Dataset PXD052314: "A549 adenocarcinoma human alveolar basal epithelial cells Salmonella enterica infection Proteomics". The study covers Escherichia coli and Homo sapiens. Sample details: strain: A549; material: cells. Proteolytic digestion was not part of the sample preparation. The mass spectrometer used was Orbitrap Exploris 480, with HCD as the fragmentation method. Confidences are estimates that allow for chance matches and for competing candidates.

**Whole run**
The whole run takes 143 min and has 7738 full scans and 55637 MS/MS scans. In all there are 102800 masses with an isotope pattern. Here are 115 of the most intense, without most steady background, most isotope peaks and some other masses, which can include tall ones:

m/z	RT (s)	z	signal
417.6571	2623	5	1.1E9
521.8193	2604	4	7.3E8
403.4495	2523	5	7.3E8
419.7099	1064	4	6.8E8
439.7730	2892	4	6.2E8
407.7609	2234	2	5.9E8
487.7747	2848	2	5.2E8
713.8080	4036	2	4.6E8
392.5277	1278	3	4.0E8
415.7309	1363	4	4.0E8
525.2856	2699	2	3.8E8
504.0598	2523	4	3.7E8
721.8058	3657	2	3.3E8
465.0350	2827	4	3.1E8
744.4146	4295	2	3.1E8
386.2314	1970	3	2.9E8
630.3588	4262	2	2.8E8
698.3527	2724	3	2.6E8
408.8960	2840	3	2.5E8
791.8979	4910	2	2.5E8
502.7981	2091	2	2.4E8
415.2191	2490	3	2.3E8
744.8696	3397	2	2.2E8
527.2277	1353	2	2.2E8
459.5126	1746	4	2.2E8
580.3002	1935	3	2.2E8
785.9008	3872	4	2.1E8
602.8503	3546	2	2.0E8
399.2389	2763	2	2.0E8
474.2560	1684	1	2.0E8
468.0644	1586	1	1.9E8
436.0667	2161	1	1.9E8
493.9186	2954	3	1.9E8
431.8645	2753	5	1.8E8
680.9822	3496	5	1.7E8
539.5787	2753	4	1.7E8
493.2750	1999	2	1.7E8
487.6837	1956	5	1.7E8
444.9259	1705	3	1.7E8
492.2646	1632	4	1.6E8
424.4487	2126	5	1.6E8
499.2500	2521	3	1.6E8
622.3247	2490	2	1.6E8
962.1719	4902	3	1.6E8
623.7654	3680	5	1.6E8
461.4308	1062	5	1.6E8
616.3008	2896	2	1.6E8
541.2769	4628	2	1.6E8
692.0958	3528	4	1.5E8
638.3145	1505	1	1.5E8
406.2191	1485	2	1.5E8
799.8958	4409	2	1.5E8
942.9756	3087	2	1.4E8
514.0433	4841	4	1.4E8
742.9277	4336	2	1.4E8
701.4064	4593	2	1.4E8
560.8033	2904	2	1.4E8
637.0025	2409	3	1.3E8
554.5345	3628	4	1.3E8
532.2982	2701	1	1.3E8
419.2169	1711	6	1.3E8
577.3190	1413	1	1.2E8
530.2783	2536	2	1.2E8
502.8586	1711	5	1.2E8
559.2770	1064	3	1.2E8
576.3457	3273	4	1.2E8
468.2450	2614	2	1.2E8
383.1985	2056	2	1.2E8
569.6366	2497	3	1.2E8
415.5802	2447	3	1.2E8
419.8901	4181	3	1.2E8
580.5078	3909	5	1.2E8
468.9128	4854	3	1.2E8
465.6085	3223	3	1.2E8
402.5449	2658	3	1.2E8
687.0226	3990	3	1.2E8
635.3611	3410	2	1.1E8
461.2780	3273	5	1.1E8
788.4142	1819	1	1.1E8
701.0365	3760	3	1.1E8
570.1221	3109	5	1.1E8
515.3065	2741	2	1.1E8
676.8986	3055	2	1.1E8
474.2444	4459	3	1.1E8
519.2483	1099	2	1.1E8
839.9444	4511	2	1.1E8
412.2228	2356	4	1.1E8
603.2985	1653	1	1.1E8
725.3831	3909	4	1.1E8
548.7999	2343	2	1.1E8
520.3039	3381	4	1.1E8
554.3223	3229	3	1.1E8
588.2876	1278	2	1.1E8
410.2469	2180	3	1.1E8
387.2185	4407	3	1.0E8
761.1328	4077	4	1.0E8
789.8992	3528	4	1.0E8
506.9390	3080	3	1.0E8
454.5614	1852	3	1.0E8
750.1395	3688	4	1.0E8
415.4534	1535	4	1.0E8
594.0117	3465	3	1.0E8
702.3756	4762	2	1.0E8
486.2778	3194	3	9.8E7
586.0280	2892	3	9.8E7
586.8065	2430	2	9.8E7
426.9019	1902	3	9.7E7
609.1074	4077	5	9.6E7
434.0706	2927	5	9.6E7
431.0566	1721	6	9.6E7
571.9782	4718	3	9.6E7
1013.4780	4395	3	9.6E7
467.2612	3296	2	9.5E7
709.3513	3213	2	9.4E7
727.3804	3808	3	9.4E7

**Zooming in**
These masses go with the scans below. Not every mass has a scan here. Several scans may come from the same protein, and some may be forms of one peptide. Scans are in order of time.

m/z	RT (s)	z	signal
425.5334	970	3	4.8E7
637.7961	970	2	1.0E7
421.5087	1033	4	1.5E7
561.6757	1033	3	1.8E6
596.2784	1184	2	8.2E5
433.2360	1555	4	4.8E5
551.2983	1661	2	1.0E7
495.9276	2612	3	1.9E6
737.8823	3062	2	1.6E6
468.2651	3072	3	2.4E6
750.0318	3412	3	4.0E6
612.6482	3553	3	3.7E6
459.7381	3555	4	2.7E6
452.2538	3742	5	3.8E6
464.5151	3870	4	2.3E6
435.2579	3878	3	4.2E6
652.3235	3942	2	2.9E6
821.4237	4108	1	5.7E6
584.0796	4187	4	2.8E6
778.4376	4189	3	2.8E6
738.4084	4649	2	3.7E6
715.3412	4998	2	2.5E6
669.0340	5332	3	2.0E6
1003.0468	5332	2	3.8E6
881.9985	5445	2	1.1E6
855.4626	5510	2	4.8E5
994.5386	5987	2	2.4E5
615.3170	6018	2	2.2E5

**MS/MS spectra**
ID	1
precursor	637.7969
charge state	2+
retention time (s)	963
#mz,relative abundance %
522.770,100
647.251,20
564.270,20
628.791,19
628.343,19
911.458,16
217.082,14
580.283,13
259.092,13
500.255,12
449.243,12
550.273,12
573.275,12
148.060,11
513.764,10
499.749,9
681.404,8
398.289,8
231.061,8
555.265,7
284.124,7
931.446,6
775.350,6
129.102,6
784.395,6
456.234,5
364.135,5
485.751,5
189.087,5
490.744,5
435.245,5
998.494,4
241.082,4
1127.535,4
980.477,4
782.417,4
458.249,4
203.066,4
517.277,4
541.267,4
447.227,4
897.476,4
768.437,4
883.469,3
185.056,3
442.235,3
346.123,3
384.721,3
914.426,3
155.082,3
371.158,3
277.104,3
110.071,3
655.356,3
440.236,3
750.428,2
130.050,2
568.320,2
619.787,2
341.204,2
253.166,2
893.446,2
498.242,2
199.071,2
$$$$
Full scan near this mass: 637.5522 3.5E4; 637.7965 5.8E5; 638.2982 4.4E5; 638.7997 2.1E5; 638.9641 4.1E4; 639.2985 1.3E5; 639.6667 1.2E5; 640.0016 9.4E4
Fragment assignments: y1 +E 148.060, y2 +E 277.104, y3 +S 364.135, y6 +PGE 647.251, y7 +K 775.350, y8 +R 931.446, y9^2+ +I 522.770, y10^2+ +D 580.283, b2 +DD 231.061, b5 +IRK 628.343, b7 +PG 782.417, b8 +E 911.458, b8^2+ 456.234, b9 +S 998.494, b9^2+ 499.749, b10 +E 1127.535, b10^2+ 564.270, y1-H2O 130.050, y2-H2O 259.092, y3-H2O 346.123, y8-NH3 914.426, y9-H2O^2+ 513.764, b8-H2O 893.446, b8-H2O^2+ 447.227, b9-H2O 980.477, b9-H2O^2+ 490.744, b10-H2O^2+ 555.265, a2 203.066, a8 883.469, precursor-H2O^2+ 628.791, int. PG 155.082, int. ES-CO 189.087, int. ES-H2O 199.071, int. ES 217.082, int. PGE 284.124, int. PGES 371.158, int. IRK 398.289
Shortlist:
1. DDIRKPGESEE: 0.99
From: T-complex protein 1 subunit epsilon (CCT5, P48643)

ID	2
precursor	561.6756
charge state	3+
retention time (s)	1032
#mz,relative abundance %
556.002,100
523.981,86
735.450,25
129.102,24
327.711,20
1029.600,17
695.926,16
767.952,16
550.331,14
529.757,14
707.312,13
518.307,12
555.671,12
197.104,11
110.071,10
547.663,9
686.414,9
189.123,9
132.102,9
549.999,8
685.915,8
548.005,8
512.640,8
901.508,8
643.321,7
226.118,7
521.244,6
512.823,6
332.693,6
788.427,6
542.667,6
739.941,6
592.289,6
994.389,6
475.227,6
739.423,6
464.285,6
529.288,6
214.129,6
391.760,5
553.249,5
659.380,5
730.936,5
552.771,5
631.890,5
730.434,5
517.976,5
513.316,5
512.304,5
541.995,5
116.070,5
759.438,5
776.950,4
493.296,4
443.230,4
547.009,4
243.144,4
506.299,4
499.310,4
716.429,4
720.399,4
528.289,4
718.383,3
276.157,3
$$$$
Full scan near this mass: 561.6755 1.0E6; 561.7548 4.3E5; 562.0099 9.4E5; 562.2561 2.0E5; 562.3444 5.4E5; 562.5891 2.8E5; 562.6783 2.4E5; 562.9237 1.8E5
Fragment assignments: y1 +L 132.102, y2 +G 189.123, y3 +S 276.157, y6 +RVQ 659.380, y7 +E 788.427, y8 +L 901.508, y9 +K 1029.600, y12^2+ +GKR 685.915, y13^2+ +V 735.450, y14^3+ +R 542.667, b2 +GR 214.129, b6^2+ 327.711, b7^2+ +K 391.760, b9^2+ +LE 512.823, y9-H2O^2+ 506.299, b2-NH3 197.104, b11-NH3^2+ 631.890, b12-NH3^2+ 695.926, b14-NH3^2+ 767.952, precursor-H2O^3+ 555.671, precursor-NH3^3+ 556.002, y12^2+ M+1 686.414
Shortlist:
1. GRVGKRKLERVQSGL: 0.99
From: FAS-associated death domain protein (FADD, Q13158)

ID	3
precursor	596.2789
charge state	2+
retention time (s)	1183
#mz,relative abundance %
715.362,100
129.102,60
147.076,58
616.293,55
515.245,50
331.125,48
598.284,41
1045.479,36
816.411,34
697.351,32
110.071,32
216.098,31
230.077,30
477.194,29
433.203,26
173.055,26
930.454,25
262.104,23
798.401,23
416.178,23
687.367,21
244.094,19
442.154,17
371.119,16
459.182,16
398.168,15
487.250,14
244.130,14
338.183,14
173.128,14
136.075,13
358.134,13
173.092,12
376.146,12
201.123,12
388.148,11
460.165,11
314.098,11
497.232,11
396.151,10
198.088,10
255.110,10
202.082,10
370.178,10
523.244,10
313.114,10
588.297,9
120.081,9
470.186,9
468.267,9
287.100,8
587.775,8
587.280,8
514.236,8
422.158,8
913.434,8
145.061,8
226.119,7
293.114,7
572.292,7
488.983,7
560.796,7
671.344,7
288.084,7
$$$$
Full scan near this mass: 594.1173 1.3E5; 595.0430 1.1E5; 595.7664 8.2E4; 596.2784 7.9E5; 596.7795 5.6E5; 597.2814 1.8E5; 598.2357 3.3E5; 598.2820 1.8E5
Fragment assignments: y2 +GA 147.076, y3 +D 262.104, y4 +N 376.146, y5 +T 477.194, b2 +KD 244.130, b4 +GD 416.178, b5 +V 515.245, b6 +T 616.293, b7 +V 715.362, b8 +T 816.411, b9 +N 930.454, b10 +D 1045.479, b10^2+ 523.244, y3-H2O 244.094, y4-H2O 358.134, y5-H2O 459.182, y5-NH3 460.165, b2-H2O 226.119, b4-H2O 398.168, b5-H2O 497.232, b6-H2O 598.284, b7-H2O 697.351, b8-H2O 798.401, b9-NH3 913.434, b10-H2O^2+ 514.236, a5 487.250, a6 588.297, a7 687.367, int. DG-CO 145.061, int. DG 173.055, int. VT-CO 173.128, int. TN-H2O 198.088, int. VT 201.123, int. ND-CO 202.082, int. TN 216.098, int. ND 230.077, int. NDG 287.100, int. DGD 288.084, int. TND-H2O 313.114, int. TND 331.125, int. TNDG 388.148
Shortlist:
1. KDGDVTVTNDGA: 0.99
From: T-complex protein 1 subunit epsilon (CCT5, P48643)

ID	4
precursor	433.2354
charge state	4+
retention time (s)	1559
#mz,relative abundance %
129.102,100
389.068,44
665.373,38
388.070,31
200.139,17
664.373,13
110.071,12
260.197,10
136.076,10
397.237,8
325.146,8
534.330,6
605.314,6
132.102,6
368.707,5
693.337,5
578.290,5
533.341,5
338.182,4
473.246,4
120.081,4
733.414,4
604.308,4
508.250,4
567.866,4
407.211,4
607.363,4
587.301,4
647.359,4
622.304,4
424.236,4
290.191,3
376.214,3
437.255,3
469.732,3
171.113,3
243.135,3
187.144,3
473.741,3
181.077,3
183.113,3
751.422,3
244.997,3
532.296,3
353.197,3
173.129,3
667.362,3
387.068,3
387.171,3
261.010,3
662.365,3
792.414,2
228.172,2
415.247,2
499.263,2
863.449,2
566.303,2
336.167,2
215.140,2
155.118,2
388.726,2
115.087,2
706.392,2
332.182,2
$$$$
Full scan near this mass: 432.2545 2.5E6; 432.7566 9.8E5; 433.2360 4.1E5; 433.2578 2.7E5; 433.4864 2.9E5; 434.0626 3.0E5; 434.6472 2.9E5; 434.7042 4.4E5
Fragment assignments: y3 +MRT 407.211, y5 +NT 622.304, y6 +A 693.337, y7 +V 792.414, y8 +A 863.449, b3 +KSH 353.197, b13^2+ 662.365, b3-NH3 336.167, H immonium 110.071
Shortlist:
1. KSHIMAAKAVANTMRT: 0.90
From: T-complex protein 1 subunit epsilon (CCT5, P48643)

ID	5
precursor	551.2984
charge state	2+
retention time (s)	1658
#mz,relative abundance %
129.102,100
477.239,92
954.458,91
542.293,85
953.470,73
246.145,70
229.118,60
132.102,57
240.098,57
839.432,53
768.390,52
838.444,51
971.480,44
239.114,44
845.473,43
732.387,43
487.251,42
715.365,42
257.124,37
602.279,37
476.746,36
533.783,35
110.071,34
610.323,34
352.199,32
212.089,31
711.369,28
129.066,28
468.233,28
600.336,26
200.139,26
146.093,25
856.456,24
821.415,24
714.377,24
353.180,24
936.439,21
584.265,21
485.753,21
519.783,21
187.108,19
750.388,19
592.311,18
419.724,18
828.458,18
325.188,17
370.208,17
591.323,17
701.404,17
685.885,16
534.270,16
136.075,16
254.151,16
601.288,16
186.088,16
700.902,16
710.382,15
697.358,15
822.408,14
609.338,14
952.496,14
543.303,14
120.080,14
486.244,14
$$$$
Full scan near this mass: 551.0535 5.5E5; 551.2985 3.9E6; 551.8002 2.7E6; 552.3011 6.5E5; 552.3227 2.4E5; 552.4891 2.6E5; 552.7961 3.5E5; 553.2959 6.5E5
Fragment assignments: y1 +L 132.102, y2 +N 246.145, y7 732.387, y8 +I 845.473, b2 +QQ 257.124, b3 +I 370.208, b8 856.456, b9^2+ +N 485.753, y2-NH3 229.118, y7-H2O 714.377, y7-NH3 715.365, b2-H2O 239.114, b2-NH3 240.098, b3-H2O 352.199, b3-NH3 353.180, b5-H2O 609.338, b5-NH3 610.323, b6-H2O 710.382, b6-NH3 711.369, b7-NH3 768.390, b8-H2O 838.444, b8-NH3 839.432, b8-H2O^2+ 419.724, b9-NH3 953.470, b9-H2O^2+ 476.746, b9-NH3^2+ 477.239, a8 828.458, precursor-H2O^2+ 542.293, int. GA 129.066, int. AN 186.088
Shortlist:
1. QQIKETGANL: 0.90
From: T-complex protein 1 subunit epsilon (CCT5, P48643)

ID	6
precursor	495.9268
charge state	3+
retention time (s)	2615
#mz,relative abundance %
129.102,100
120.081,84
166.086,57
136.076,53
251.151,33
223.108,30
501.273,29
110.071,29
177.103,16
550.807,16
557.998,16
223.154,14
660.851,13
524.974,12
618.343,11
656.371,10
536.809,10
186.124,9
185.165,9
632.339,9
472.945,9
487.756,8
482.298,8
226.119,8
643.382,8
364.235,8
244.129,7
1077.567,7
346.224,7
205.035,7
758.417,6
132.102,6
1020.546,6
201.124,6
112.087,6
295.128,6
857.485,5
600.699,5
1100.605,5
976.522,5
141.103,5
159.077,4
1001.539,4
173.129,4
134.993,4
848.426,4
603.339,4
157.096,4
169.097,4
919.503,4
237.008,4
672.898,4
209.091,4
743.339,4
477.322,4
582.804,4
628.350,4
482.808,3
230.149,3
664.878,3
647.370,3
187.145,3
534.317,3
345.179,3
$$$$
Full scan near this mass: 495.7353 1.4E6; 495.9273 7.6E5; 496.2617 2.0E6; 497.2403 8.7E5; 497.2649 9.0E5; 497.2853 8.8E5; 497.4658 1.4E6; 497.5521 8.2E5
Fragment assignments: y1 +F 166.086, y2 +G 223.108, b2 +DK 244.129, b3 +T 345.179, b9 1001.539, b9^2+ 501.273, b10 +V 1100.605, b10^2+ 550.807, b11^2+ +Y 632.339, b12^2+ +G 660.851, b2-H2O 226.119, int. KT 230.149, R-NH3 immonium 112.087, F immonium 120.081, Y immonium 136.076
Shortlist:
1. DKTKSGRIDVYGF: 0.99
From: Peflin (PEF1, Q9UBV8)

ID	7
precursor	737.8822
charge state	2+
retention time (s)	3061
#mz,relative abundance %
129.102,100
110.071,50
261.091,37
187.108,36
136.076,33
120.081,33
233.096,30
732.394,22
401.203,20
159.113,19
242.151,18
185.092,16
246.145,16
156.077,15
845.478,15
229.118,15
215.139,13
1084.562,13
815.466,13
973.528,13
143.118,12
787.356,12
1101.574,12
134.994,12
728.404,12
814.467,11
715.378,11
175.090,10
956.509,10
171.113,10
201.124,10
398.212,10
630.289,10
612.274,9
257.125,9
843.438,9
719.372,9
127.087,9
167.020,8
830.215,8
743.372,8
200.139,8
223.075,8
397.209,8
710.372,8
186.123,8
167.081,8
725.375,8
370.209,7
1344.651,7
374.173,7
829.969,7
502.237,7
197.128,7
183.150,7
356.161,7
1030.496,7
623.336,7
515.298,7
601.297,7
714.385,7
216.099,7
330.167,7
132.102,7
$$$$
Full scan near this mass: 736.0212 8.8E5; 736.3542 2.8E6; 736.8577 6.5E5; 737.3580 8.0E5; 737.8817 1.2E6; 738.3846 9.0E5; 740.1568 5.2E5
Compared with scan 5, the neutral mass is about 373.17 Da heavier. The peaks in common include scan 5's y1, y2, y7 and y8. Moved by the same mass: scan 5's b2 to 630.289 (b5 here), b3 to 743.372 (b6 here).
Fragment assignments: y1 +L 132.102, y2 +N 246.145, y7 732.394, y8 +I 845.478, y9 +Q 973.528, b2 +EM 261.091, b3 +I 374.173, b4 +Q 502.237, b5 +Q 630.289, b6 +I 743.372, b9 +KET 1101.574, y2-NH3 229.118, y7-H2O 714.385, y9-NH3 956.509, y10-NH3 1084.562, b3-H2O 356.161, b5-H2O 612.274, b6-H2O 725.375, a2 233.096, a6 715.378, int. IQQ 370.209
Shortlist:
1. EMIQQIKETGANL: 0.99
From: T-complex protein 1 subunit epsilon (CCT5, P48643)

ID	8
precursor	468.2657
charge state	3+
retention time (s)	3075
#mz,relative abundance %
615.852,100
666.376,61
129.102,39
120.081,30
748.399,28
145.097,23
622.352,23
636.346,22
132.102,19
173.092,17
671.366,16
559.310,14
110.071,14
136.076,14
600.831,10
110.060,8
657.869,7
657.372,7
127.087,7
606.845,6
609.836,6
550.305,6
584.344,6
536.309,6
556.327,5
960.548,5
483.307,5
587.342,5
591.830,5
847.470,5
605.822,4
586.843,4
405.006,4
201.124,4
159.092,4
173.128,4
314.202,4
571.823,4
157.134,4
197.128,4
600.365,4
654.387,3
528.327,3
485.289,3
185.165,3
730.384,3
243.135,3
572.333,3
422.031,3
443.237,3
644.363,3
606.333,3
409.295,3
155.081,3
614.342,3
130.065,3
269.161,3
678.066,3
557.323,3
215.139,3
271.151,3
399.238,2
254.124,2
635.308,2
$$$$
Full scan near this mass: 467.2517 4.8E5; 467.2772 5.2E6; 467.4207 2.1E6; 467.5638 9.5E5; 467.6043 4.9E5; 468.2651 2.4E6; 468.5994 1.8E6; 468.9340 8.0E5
Fragment assignments: y1 +L 132.102, y6 748.399, y7 +V 847.470, y8 +I 960.548, y10^2+ +GR 587.342, y11^2+ +G 615.852, y12^2+ +T 666.376, b2 +AT 173.092, b5 +GGR 443.237, b11^2+ 571.823, b12^2+ +E 636.346, y2-H2O 243.135, y6-H2O 730.384, y11-H2O^2+ 606.845, y12-H2O^2+ 657.372, y12-NH3^2+ 657.869, b2-H2O 155.081, a2 145.097, int. VP 197.128, int. GGR 271.151, F immonium 120.081
Shortlist:
1. ATGGRIVPRFSEL: 0.98
From: T-complex protein 1 subunit epsilon (CCT5, P48643)

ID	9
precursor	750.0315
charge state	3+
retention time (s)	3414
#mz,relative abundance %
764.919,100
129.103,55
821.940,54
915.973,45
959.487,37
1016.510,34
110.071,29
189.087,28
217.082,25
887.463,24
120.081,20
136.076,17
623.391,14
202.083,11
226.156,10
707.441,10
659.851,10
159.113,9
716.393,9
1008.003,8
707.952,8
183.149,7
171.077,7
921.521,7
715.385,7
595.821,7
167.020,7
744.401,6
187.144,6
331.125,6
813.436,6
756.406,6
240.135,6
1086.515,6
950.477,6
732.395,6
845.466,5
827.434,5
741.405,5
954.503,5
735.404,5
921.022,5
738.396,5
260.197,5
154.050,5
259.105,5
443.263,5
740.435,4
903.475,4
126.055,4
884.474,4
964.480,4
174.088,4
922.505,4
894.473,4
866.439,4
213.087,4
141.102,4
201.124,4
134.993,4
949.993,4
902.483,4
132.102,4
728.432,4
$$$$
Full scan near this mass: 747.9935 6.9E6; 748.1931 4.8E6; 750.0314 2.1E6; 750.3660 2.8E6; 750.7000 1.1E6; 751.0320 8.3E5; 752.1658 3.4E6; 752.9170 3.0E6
Fragment assignments: y10^2+ 595.821, y11^2+ +Q 659.851, y12^2+ +I 716.393, y13^2+ +P 764.919, y14^2+ +N 821.940, y15^2+ +M 887.463, y16^2+ +G 915.973, y17^2+ +S 959.487, y18^2+ +N 1016.510, b2 +SE 217.082, b3 +N 331.125, y13-NH3^2+ 756.406, y17-H2O^2+ 950.477, y18-NH3^2+ 1008.003, a2 189.087, int. NS-CO 174.088, int. NS 202.083, int. NSG 259.105
Shortlist:
1. SENSGMNPIQTMTEVRARQV: 0.90
From: T-complex protein 1 subunit epsilon (CCT5, P48643)

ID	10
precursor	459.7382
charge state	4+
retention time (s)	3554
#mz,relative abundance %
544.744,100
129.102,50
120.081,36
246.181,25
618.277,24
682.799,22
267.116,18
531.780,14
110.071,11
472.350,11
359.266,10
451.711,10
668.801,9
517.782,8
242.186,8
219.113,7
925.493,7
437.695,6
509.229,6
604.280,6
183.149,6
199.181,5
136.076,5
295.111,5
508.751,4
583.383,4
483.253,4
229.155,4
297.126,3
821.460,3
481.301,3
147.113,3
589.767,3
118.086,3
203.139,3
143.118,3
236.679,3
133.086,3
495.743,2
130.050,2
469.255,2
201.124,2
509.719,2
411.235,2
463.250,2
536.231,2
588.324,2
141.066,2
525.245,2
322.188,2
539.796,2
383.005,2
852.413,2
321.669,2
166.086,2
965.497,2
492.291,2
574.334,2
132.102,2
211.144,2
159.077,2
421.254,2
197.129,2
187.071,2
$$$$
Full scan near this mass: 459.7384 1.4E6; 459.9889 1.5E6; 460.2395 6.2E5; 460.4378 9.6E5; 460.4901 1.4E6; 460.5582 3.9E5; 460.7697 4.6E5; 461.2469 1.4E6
Fragment assignments: y1 +V 118.086, y2 +K 246.181, y3 +I 359.266, y4 +L 472.350, y4^2+ 236.679, b2 +AD 187.071, b7^2+ 437.695, b9^2+ +VD 544.744, b10^2+ +F 618.277, b11^2+ +E 682.799, y2-NH3 229.155, y5-H2O 583.383, b9-NH3^2+ 536.231, a2 159.077, int. IK 242.186, F immonium 120.081
Shortlist:
1. ADMERRDVDFELIKV: 0.99
From: T-complex protein 1 subunit epsilon (CCT5, P48643)

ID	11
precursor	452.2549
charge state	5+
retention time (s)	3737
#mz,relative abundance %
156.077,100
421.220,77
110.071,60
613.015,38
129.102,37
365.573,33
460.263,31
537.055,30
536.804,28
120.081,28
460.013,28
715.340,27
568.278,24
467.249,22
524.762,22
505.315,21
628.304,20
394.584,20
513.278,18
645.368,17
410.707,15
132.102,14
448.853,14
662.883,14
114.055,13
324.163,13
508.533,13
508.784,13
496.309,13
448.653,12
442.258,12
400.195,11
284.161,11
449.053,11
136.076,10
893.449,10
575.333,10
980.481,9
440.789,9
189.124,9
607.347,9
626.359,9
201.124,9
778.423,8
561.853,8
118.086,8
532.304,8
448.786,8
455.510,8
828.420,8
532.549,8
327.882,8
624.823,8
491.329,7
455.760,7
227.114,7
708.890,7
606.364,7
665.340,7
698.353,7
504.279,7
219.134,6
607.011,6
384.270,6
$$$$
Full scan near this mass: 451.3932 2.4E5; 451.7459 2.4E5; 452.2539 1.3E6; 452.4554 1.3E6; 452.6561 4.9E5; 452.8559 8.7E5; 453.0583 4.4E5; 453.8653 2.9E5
Fragment assignments: y1 +H 156.077, y2 +A 227.114, y3 +P 324.163, y4 +P 421.220, y7^2+ +QRD 410.707, y8^2+ +L 467.249, y9^2+ +D 524.762, y10^2+ +S 568.278, y11^2+ +L 624.823, b1 +[Acetyl]-A 114.055, b7^2+ 440.789, b8^2+ +E 505.315, b9^2+ +L 561.853, b11^2+ +SD 662.883, b11^3+ 442.258, b15^3+ 613.015, b16^3+ +P 645.368, b8-H2O^2+ 496.309, precursor-H2O^5+ 448.653, precursor-NH3^5+ 448.853, int. LS 201.124, int. QRD 400.195, int. DLQR 513.278, H immonium 110.071, precursor-NH3^5+ M+1 449.053
Shortlist:
1. [Acetyl]-ALKRIQKELSDLQRDPPAH: 0.99
From: Ubiquitin-conjugating enzyme E2 D1 (UBE2D1, P51668)

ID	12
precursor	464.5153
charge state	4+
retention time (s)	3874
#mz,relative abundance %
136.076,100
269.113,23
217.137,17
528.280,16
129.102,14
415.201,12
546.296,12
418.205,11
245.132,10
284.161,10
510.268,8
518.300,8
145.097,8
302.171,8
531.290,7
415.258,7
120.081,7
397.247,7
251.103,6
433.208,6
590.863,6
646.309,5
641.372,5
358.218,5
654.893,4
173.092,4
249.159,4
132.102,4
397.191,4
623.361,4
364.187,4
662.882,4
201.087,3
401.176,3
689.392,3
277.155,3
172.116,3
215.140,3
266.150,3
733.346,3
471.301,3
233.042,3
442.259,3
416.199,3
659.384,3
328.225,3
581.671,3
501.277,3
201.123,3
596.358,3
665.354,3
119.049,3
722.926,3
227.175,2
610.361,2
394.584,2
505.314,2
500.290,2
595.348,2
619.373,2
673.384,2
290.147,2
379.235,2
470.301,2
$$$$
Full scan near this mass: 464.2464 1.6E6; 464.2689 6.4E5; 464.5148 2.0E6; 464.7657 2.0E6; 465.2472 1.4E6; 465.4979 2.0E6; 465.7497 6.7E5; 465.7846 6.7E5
Compared with scan 11, this peptide measures about 402.21 Da lighter. The peaks in common include that scan's b8^2+, b11^2+ and b11^3+. Shifted by that mass, divided by the ion's charge: that scan's y8^2+ to 266.150 (y4^2+ here).
Fragment assignments: y2 +RD 290.147, y3 +Q 418.205, y4 +L 531.290, y4^2+ 266.150, y5 +D 646.309, y6 +S 733.346, b8^2+ 505.314, b11^2+ +LSD 662.882, b11^3+ 442.259, y3-NH3 401.176, y7-NH3^2+ 415.201, b10-H2O^2+ 596.358
Shortlist:
1. [Acetyl]-ALKRIQKELSDLQRD: 0.90
From: Ubiquitin-conjugating enzyme E2 D1 (UBE2D1, P51668)

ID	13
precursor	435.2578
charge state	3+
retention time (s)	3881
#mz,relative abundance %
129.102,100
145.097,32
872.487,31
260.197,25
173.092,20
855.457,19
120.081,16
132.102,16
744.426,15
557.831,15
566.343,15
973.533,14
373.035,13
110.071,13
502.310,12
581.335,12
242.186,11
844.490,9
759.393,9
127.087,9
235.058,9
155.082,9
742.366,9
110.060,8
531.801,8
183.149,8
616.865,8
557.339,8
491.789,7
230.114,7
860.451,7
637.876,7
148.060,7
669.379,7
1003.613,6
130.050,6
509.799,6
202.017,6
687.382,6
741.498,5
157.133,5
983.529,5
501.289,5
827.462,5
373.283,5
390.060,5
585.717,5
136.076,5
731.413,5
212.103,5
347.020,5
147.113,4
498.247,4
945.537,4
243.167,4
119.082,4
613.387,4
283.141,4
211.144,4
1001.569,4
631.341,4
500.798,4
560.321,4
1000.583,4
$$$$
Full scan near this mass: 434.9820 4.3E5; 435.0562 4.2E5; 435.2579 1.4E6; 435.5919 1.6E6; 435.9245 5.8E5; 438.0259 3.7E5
Fragment assignments: y1 +I 132.102, y2 +K 260.197, y3 +L 373.283, y8 1003.613, y8^2+ 502.310, y9^2+ +Q 566.343, y10^2+ +T 616.865, b2 +AT 173.092, y2-H2O 242.186, y2-NH3 243.167, y9-NH3^2+ 557.831, b2-H2O 155.082, b3-H2O 283.141, a2 145.097
Shortlist:
1. ATQMVRMILKI: 0.99
From: T-complex protein 1 subunit epsilon (CCT5, P48643)

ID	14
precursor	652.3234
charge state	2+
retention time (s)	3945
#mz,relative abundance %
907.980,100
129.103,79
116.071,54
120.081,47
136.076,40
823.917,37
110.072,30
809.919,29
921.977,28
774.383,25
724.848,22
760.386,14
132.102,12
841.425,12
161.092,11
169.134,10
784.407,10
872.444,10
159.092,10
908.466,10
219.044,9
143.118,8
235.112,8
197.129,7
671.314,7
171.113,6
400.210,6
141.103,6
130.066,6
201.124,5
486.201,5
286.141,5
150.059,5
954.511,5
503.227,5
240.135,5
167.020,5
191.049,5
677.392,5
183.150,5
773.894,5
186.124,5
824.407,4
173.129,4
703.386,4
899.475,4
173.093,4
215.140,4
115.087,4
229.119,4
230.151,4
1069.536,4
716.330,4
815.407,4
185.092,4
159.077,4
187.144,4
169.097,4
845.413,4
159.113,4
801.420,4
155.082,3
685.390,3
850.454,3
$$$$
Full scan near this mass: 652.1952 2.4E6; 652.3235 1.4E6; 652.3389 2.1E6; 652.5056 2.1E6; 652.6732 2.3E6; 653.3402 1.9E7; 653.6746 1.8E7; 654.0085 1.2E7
Fragment assignments: y1 +L 132.102, y2 +C 235.112, y8 801.420, b4 503.227, b6 +PA 671.314, b7 +L 784.407, b8 +G 841.425, b9 +I 954.511, b10 +D 1069.536, b2-H2O 240.135, b4-NH3 486.201, a2 230.151
Shortlist:
1. KEMNPALGIDCL: 0.90
From: T-complex protein 1 subunit epsilon (CCT5, P48643)

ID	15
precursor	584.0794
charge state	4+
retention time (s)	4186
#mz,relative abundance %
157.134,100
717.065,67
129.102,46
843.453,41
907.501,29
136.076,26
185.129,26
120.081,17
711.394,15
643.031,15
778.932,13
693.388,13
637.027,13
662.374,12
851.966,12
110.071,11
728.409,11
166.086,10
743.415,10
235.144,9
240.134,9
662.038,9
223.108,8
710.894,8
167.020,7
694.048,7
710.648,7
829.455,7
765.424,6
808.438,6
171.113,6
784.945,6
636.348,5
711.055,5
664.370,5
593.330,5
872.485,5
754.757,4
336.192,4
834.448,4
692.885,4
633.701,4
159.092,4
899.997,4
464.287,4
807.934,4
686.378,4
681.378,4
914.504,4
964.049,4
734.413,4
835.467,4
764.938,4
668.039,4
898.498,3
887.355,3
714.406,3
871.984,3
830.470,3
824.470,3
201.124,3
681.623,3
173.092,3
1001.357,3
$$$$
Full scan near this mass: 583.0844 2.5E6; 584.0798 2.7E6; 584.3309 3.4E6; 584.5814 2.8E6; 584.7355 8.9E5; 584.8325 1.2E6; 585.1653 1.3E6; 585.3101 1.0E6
Fragment assignments: y1 +F 166.086, y2 +G 223.108, y3 +L 336.192, y4 +K 464.287, y5 +E 593.330, y6 +A 664.370, y19^3+ 693.388, y20^3+ +A 717.065, y21^3+ +I 754.757, b2 +AI 185.129, b14^2+ 728.409, b15^2+ +L 784.945, b16^2+ +T 835.467, a2 157.134, int. LG 171.113, int. AT 173.092, F immonium 120.081
Shortlist:
1. AIATGGRIVPRFSELTAEKLGF: 0.99
From: T-complex protein 1 subunit epsilon (CCT5, P48643)

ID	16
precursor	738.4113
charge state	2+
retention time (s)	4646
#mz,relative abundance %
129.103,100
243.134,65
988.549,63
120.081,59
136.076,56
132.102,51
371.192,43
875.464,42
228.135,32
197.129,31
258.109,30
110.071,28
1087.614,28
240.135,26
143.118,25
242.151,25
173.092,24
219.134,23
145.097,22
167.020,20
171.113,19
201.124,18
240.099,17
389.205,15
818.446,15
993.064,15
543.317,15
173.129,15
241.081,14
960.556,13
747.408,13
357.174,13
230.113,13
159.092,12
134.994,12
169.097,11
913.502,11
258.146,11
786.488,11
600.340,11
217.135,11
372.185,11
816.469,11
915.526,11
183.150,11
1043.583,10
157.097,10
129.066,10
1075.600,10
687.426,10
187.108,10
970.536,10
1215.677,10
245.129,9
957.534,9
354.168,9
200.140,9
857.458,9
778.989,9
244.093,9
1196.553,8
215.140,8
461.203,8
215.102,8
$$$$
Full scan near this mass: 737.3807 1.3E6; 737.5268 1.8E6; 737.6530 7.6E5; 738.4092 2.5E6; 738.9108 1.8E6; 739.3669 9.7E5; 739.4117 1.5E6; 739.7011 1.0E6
Fragment assignments: y1 +I 132.102, y3 +QE 389.205, b2 +TA 173.092, b5 +EKL 543.317, b6 +G 600.340, b7 +F 747.408, b8 +A 818.446, b9 +G 875.464, b10 +L 988.549, b11 +V 1087.614, b12 +Q 1215.677, y2-H2O 243.134, y3-H2O 371.192, b9-H2O 857.458, b10-H2O 970.536, a2 145.097, a10 960.556, int. AGL 242.151, F immonium 120.081
Shortlist:
1. TAEKLGFAGLVQEI: 0.99
From: T-complex protein 1 subunit epsilon (CCT5, P48643)

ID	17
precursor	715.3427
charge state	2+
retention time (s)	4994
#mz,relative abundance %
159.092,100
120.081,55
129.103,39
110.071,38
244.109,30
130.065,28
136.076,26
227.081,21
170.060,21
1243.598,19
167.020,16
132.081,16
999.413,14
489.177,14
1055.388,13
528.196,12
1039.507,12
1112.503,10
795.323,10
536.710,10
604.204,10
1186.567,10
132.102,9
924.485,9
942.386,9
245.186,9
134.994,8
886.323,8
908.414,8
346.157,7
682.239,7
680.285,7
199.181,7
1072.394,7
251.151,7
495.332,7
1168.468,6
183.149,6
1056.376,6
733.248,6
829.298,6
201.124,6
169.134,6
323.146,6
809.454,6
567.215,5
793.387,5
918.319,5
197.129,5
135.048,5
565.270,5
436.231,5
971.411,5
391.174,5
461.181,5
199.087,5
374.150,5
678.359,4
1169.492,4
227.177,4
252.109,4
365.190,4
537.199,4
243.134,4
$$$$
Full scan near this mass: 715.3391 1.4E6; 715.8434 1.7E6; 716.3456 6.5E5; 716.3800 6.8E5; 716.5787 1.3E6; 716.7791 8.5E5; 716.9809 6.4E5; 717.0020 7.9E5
Fragment assignments: y1 +L 132.102, y2 +L 245.186, y4 +HL 495.332, y7 +EAN 809.454, y8 +D 924.485, y9 +D 1039.507, y10 +F 1186.567, y11 +G 1243.598, b2 +WG 244.109, b3 +F 391.174, b9^2+ 536.710, y2-H2O 227.177, b8-NH3 918.319, b9-NH3 1055.388, b9-NH3^2+ 528.196, b10-NH3 1168.468, int. HL 251.151, int. NH 252.109, int. ANH 323.146, int. ANHL 436.231, H immonium 110.071, F immonium 120.081, W immonium 159.092
Shortlist:
1. WGFDDEANHLLL: 0.99
From: T-complex protein 1 subunit epsilon (CCT5, P48643)

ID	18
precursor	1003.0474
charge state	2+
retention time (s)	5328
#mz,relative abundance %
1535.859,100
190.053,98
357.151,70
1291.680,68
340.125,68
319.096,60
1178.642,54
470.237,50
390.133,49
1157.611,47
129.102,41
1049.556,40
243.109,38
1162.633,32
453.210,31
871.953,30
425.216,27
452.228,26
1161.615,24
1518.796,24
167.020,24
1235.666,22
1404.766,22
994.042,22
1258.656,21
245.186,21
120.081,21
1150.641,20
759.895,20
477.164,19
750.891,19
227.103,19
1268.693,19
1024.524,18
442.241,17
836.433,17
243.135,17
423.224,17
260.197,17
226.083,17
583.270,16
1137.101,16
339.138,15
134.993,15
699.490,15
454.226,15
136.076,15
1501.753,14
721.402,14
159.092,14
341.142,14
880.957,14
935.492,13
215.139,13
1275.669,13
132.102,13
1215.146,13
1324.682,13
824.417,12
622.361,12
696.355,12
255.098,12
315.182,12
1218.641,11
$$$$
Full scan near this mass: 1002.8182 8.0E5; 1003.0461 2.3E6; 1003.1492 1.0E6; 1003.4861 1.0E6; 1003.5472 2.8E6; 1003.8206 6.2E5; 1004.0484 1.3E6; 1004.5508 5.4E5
Fragment assignments: y1 +I 132.102, y2 +L 245.186, y11 1268.693, y14 +PAV 1535.859, b2 +QN 243.109, b3 +N 357.151, b4 +L 470.237, b10 1178.642, b11 +G 1235.666, b14^2+ +GPE 759.895, b16^2+ +IE 880.957, b2-NH3 226.083, b3-H2O 339.138, b3-NH3 340.125, b4-H2O 452.228, b4-NH3 453.210, b10-NH3 1161.615, b11-NH3 1218.641, b12-NH3 1275.669, b14-NH3 1501.753, b14-H2O^2+ 750.891, b16-H2O^2+ 871.953, a4 442.241, a10 1150.641, precursor-H2O^2+ 994.042, int. EI-CO 215.139, int. PE 227.103, int. EI 243.135, W immonium 159.092
Shortlist:
1. QNNLPAVRWVGGPEIELI: 0.98
From: T-complex protein 1 subunit epsilon (CCT5, P48643)

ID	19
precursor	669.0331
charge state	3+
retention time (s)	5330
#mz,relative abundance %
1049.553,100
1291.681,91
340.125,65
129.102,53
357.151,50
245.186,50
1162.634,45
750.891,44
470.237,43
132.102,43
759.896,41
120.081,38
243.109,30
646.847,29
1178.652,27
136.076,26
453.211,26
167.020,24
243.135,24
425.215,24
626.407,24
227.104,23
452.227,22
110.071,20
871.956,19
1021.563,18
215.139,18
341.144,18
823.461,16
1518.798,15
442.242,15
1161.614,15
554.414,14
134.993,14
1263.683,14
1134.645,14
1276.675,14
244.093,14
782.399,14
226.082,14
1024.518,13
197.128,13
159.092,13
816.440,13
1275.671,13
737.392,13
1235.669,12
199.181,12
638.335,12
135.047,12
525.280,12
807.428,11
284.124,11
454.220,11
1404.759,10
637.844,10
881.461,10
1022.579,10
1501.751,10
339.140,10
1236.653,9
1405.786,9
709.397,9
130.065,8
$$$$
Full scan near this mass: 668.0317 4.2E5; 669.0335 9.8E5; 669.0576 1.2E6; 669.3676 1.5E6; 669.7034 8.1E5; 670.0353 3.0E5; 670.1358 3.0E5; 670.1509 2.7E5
The same neutral mass as scan 18, at another charge and at about the same time. Shared peaks include that scan's b2, b3, b4, b10, b11, b14^2+, y1 and y2.
Fragment assignments: y1 +I 132.102, y2 +L 245.186, b2 +QN 243.109, b3 +N 357.151, b4 +L 470.237, b7 +PAV 737.392, b10 +RWV 1178.652, b11 +G 1235.669, b12^2+ +G 646.847, b14 +PE 1518.798, b14^2+ 759.896, b15^2+ +I 816.440, b2-NH3 226.082, b3-H2O 339.140, b3-NH3 340.125, b4-H2O 452.227, b4-NH3 453.211, b10-NH3 1161.614, b12-NH3 1275.671, b12-H2O^2+ 637.844, b14-NH3 1501.751, b14-H2O^2+ 750.891, b15-H2O^2+ 807.428, b16-H2O^2+ 871.956, a4 442.242, a7 709.397, int. EI-CO 215.139, int. PE 227.104, int. EI 243.135, int. GPE 284.124, int. GGPE 341.144, W immonium 159.092, b12-NH3 M+1 1276.675
Shortlist:
1. QNNLPAVRWVGGPEIELI: 0.99
From: T-complex protein 1 subunit epsilon (CCT5, P48643)

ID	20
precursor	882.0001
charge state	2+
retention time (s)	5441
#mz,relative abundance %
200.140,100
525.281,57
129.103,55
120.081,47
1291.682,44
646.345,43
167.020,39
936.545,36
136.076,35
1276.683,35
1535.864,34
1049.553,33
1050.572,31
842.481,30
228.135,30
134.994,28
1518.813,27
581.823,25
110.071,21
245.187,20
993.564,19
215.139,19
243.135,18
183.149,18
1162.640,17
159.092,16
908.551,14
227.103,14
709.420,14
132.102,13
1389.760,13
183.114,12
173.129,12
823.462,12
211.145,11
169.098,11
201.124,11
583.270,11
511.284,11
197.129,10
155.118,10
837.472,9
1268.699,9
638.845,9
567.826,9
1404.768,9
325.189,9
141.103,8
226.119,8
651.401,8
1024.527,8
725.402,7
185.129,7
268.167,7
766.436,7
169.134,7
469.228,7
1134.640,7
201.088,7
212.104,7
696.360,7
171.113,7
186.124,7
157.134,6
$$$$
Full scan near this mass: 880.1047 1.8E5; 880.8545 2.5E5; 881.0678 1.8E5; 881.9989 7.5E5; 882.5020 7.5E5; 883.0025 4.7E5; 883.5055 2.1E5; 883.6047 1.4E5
Compared with scan 19, the neutral mass is about 242.09 Da lighter. The peaks in common include that scan's y1 and y2. Shifted by that mass, divided by the ion's charge: scan 19's b10 to 936.545 (b8 here), b11 to 993.564 (b9 here), b14 to 1276.683 (b12 here), b14^2+ to 638.845 (b12^2+ here).
Fragment assignments: y1 +I 132.102, y2 +L 245.187, y11 1268.699, y14 +PAV 1535.864, b2 +NL 228.135, b3 +P 325.189, b6 +AVR 651.401, b7 +W 837.472, b8 +V 936.545, b9 +G 993.564, b12 +GPE 1276.683, b12^2+ 638.845, b13 +I 1389.760, b14 +E 1518.813, a2 200.140, a8 908.551, int. GGP 212.104, int. PAV 268.167, int. PEIE 469.228, int. PAVRWV 709.420, W immonium 159.092
Shortlist:
1. NLPAVRWVGGPEIELI: 0.99
From: T-complex protein 1 subunit epsilon (CCT5, P48643)

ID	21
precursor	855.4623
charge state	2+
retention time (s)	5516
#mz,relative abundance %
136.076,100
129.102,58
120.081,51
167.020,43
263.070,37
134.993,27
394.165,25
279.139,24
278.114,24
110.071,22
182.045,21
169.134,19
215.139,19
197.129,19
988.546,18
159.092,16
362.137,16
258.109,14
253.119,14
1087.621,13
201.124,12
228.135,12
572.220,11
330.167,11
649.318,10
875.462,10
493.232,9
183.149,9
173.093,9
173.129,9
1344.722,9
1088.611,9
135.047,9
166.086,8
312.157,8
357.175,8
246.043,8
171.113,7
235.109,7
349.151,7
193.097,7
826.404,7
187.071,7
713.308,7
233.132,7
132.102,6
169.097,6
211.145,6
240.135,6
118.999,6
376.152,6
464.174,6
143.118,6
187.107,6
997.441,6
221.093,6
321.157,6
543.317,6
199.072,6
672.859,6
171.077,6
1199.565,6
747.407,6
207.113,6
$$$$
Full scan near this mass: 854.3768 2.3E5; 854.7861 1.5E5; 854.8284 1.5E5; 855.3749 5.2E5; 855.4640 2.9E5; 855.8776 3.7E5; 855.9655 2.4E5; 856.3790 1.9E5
Compared with scan 16, this peptide measures about 234.10 Da heavier. Recurring here: scan 16's b2, b5, b7, b9, b10 and b11.
Fragment assignments: y1 +F 166.086, y2 +S 253.119, b2 +TA 173.093, b5 +EKL 543.317, b7 +GF 747.407, b9 +AG 875.462, b10 +L 988.546, b11 +V 1087.621, b13 +QE 1344.722, b13^2+ 672.859, y2-H2O 235.109, F immonium 120.081
Shortlist:
1. TAEKLGFAGLVQEISF: 0.99
From: T-complex protein 1 subunit epsilon (CCT5, P48643)
Further peaks fit a co-eluting peptide: GGYADGESFLGYVDM[Oxidation]L, charge 2, m/z 855.37; its peaks: y1 132.102, b3 278.114, y2 279.139, b4 349.151, y3 394.165, y4 493.232, y7 826.404

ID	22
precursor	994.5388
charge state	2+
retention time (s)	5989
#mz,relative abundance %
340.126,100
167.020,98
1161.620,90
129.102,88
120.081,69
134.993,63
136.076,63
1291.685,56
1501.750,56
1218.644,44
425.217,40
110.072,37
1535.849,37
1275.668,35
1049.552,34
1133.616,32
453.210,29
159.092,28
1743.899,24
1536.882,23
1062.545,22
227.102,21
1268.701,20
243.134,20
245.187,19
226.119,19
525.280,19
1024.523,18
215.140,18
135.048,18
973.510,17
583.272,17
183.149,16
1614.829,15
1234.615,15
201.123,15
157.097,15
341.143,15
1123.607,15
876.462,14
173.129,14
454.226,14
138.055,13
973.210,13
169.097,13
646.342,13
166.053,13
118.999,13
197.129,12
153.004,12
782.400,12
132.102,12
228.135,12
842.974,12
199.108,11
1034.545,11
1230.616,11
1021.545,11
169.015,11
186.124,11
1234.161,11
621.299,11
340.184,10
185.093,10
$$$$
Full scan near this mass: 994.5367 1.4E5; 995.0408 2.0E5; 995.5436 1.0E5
Against scan 19, this peptide measures about 17.01 Da lighter. Shared peaks include that scan's y1 and y2. Shifted by that mass: that scan's b4 to 453.210, b10 to 1161.620, b11 to 1218.644, b14 to 1501.750.
Fragment assignments: y1 +I 132.102, y2 +L 245.187, y11 1268.701, y14 +PAV 1535.849, b3 +[Gln->pyro-Glu]-QNN 340.126, b4 +L 453.210, b6 +PA 621.299, b8 +VR 876.462, b9 +W 1062.545, b10 +V 1161.620, b11 +G 1218.644, b12 +G 1275.668, b14 +PE 1501.750, b15 +I 1614.829, b16 +E 1743.899, a4 425.217, a10 1133.616, int. PEI 340.184, int. GGPE 341.143, W immonium 159.092
Shortlist:
1. [Gln->pyro-Glu]-QNNLPAVRWVGGPEIELI: 0.90
From: T-complex protein 1 subunit epsilon (CCT5, P48643)

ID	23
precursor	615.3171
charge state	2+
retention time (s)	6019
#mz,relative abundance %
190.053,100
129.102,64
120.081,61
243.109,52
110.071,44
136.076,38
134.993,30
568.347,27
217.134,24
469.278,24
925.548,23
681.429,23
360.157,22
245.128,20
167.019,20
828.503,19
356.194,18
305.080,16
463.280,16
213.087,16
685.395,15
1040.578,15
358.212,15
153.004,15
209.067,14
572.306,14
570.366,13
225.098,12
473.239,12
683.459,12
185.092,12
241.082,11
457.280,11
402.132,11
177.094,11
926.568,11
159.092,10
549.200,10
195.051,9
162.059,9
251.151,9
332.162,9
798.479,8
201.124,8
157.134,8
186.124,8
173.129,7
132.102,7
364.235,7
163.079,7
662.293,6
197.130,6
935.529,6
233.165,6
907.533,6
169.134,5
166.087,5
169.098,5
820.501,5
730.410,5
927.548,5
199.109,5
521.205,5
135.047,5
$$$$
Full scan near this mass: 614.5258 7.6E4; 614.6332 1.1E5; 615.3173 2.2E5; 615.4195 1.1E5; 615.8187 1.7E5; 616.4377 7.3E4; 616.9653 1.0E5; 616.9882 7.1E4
Fragment assignments: y2 +HS 243.109, y3 +L 356.194, y4 +L 469.278, y5 +V 568.347, y6 +L 681.429, y7 +F 828.503, y8 +P 925.548, y8^2+ 463.280, y9 +D 1040.578, b1 +[Acetyl]-M[Oxidation] 190.053, b2 +D 305.080, b3 +P 402.132, b4 +F 549.200, b5 +L 662.293, y2-H2O 225.098, y8-H2O 907.533, b2-CH4SO 241.082, a1 162.059, a4 521.205, int. DP-CO 185.092, int. DP 213.087, int. PF-CO 217.134, int. PF 245.128, int. LH 251.151, int. PFL 358.212, int. DPF 360.157, int. LLH 364.235, int. PFLV 457.280, int. DPFL 473.239, int. PFLVL 570.366, H immonium 110.071, F immonium 120.081
Shortlist:
1. [Acetyl]-M[Oxidation]DPFLVLLHS: 0.99
From: FAS-associated death domain protein (FADD, Q13158)

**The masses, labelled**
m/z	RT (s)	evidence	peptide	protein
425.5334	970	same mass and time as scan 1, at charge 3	DDIRKPGESEE	CCT5
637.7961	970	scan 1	DDIRKPGESEE	CCT5
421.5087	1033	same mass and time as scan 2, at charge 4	GRVGKRKLERVQSGL	FADD
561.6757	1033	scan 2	GRVGKRKLERVQSGL	FADD
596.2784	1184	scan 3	KDGDVTVTNDGA	CCT5
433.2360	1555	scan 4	KSHIMAAKAVANTMRT	CCT5
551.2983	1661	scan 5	QQIKETGANL	CCT5
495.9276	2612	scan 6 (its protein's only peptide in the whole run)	DKTKSGRIDVYGF	PEF1 (rests on one peptide)
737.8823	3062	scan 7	EMIQQIKETGANL	CCT5
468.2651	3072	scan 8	ATGGRIVPRFSEL	CCT5
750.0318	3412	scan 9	SENSGMNPIQTMTEVRARQV	CCT5
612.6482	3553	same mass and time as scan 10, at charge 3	ADMERRDVDFELIKV	CCT5
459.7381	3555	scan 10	ADMERRDVDFELIKV	CCT5
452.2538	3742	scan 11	[Acetyl]-ALKRIQKELSDLQRDPPAH	UBE2D1
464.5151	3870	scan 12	[Acetyl]-ALKRIQKELSDLQRD	UBE2D1
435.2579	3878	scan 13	ATQMVRMILKI	CCT5
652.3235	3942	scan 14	KEMNPALGIDCL	CCT5
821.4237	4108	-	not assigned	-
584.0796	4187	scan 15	AIATGGRIVPRFSELTAEKLGF	CCT5
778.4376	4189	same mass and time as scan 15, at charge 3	AIATGGRIVPRFSELTAEKLGF	CCT5
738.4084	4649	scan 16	TAEKLGFAGLVQEI	CCT5
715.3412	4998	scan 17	WGFDDEANHLLL	CCT5
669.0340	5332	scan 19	QNNLPAVRWVGGPEIELI	CCT5
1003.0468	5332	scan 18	QNNLPAVRWVGGPEIELI	CCT5
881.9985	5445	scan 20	NLPAVRWVGGPEIELI	CCT5
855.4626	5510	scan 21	TAEKLGFAGLVQEISF	CCT5
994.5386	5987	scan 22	[Gln->pyro-Glu]-QNNLPAVRWVGGPEIELI	CCT5
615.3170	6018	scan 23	[Acetyl]-M[Oxidation]DPFLVLLHS	FADD

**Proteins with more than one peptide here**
- Scans 1, 3, 4, 5, 7, 8, 9, 10, 13, 14, 15, 16, 17, 18, 19, 20, 21 and 22: 16 peptides of T-complex protein 1 subunit epsilon (CCT5, P48643). These scans cover residues 35-50, 64-75, 197-211, 287-299, 304-364, 463-494 and 520-541 of its 541 residues.
- Scans 2 and 23: 2 peptides of FAS-associated death domain protein (FADD, Q13158). These scans cover residues 1-10 and 29-43 of its 208 residues.
- Scans 11 and 12: 2 peptides of Ubiquitin-conjugating enzyme E2 D1 (UBE2D1, P51668). These scans cover residues 2-20 of its 147 residues.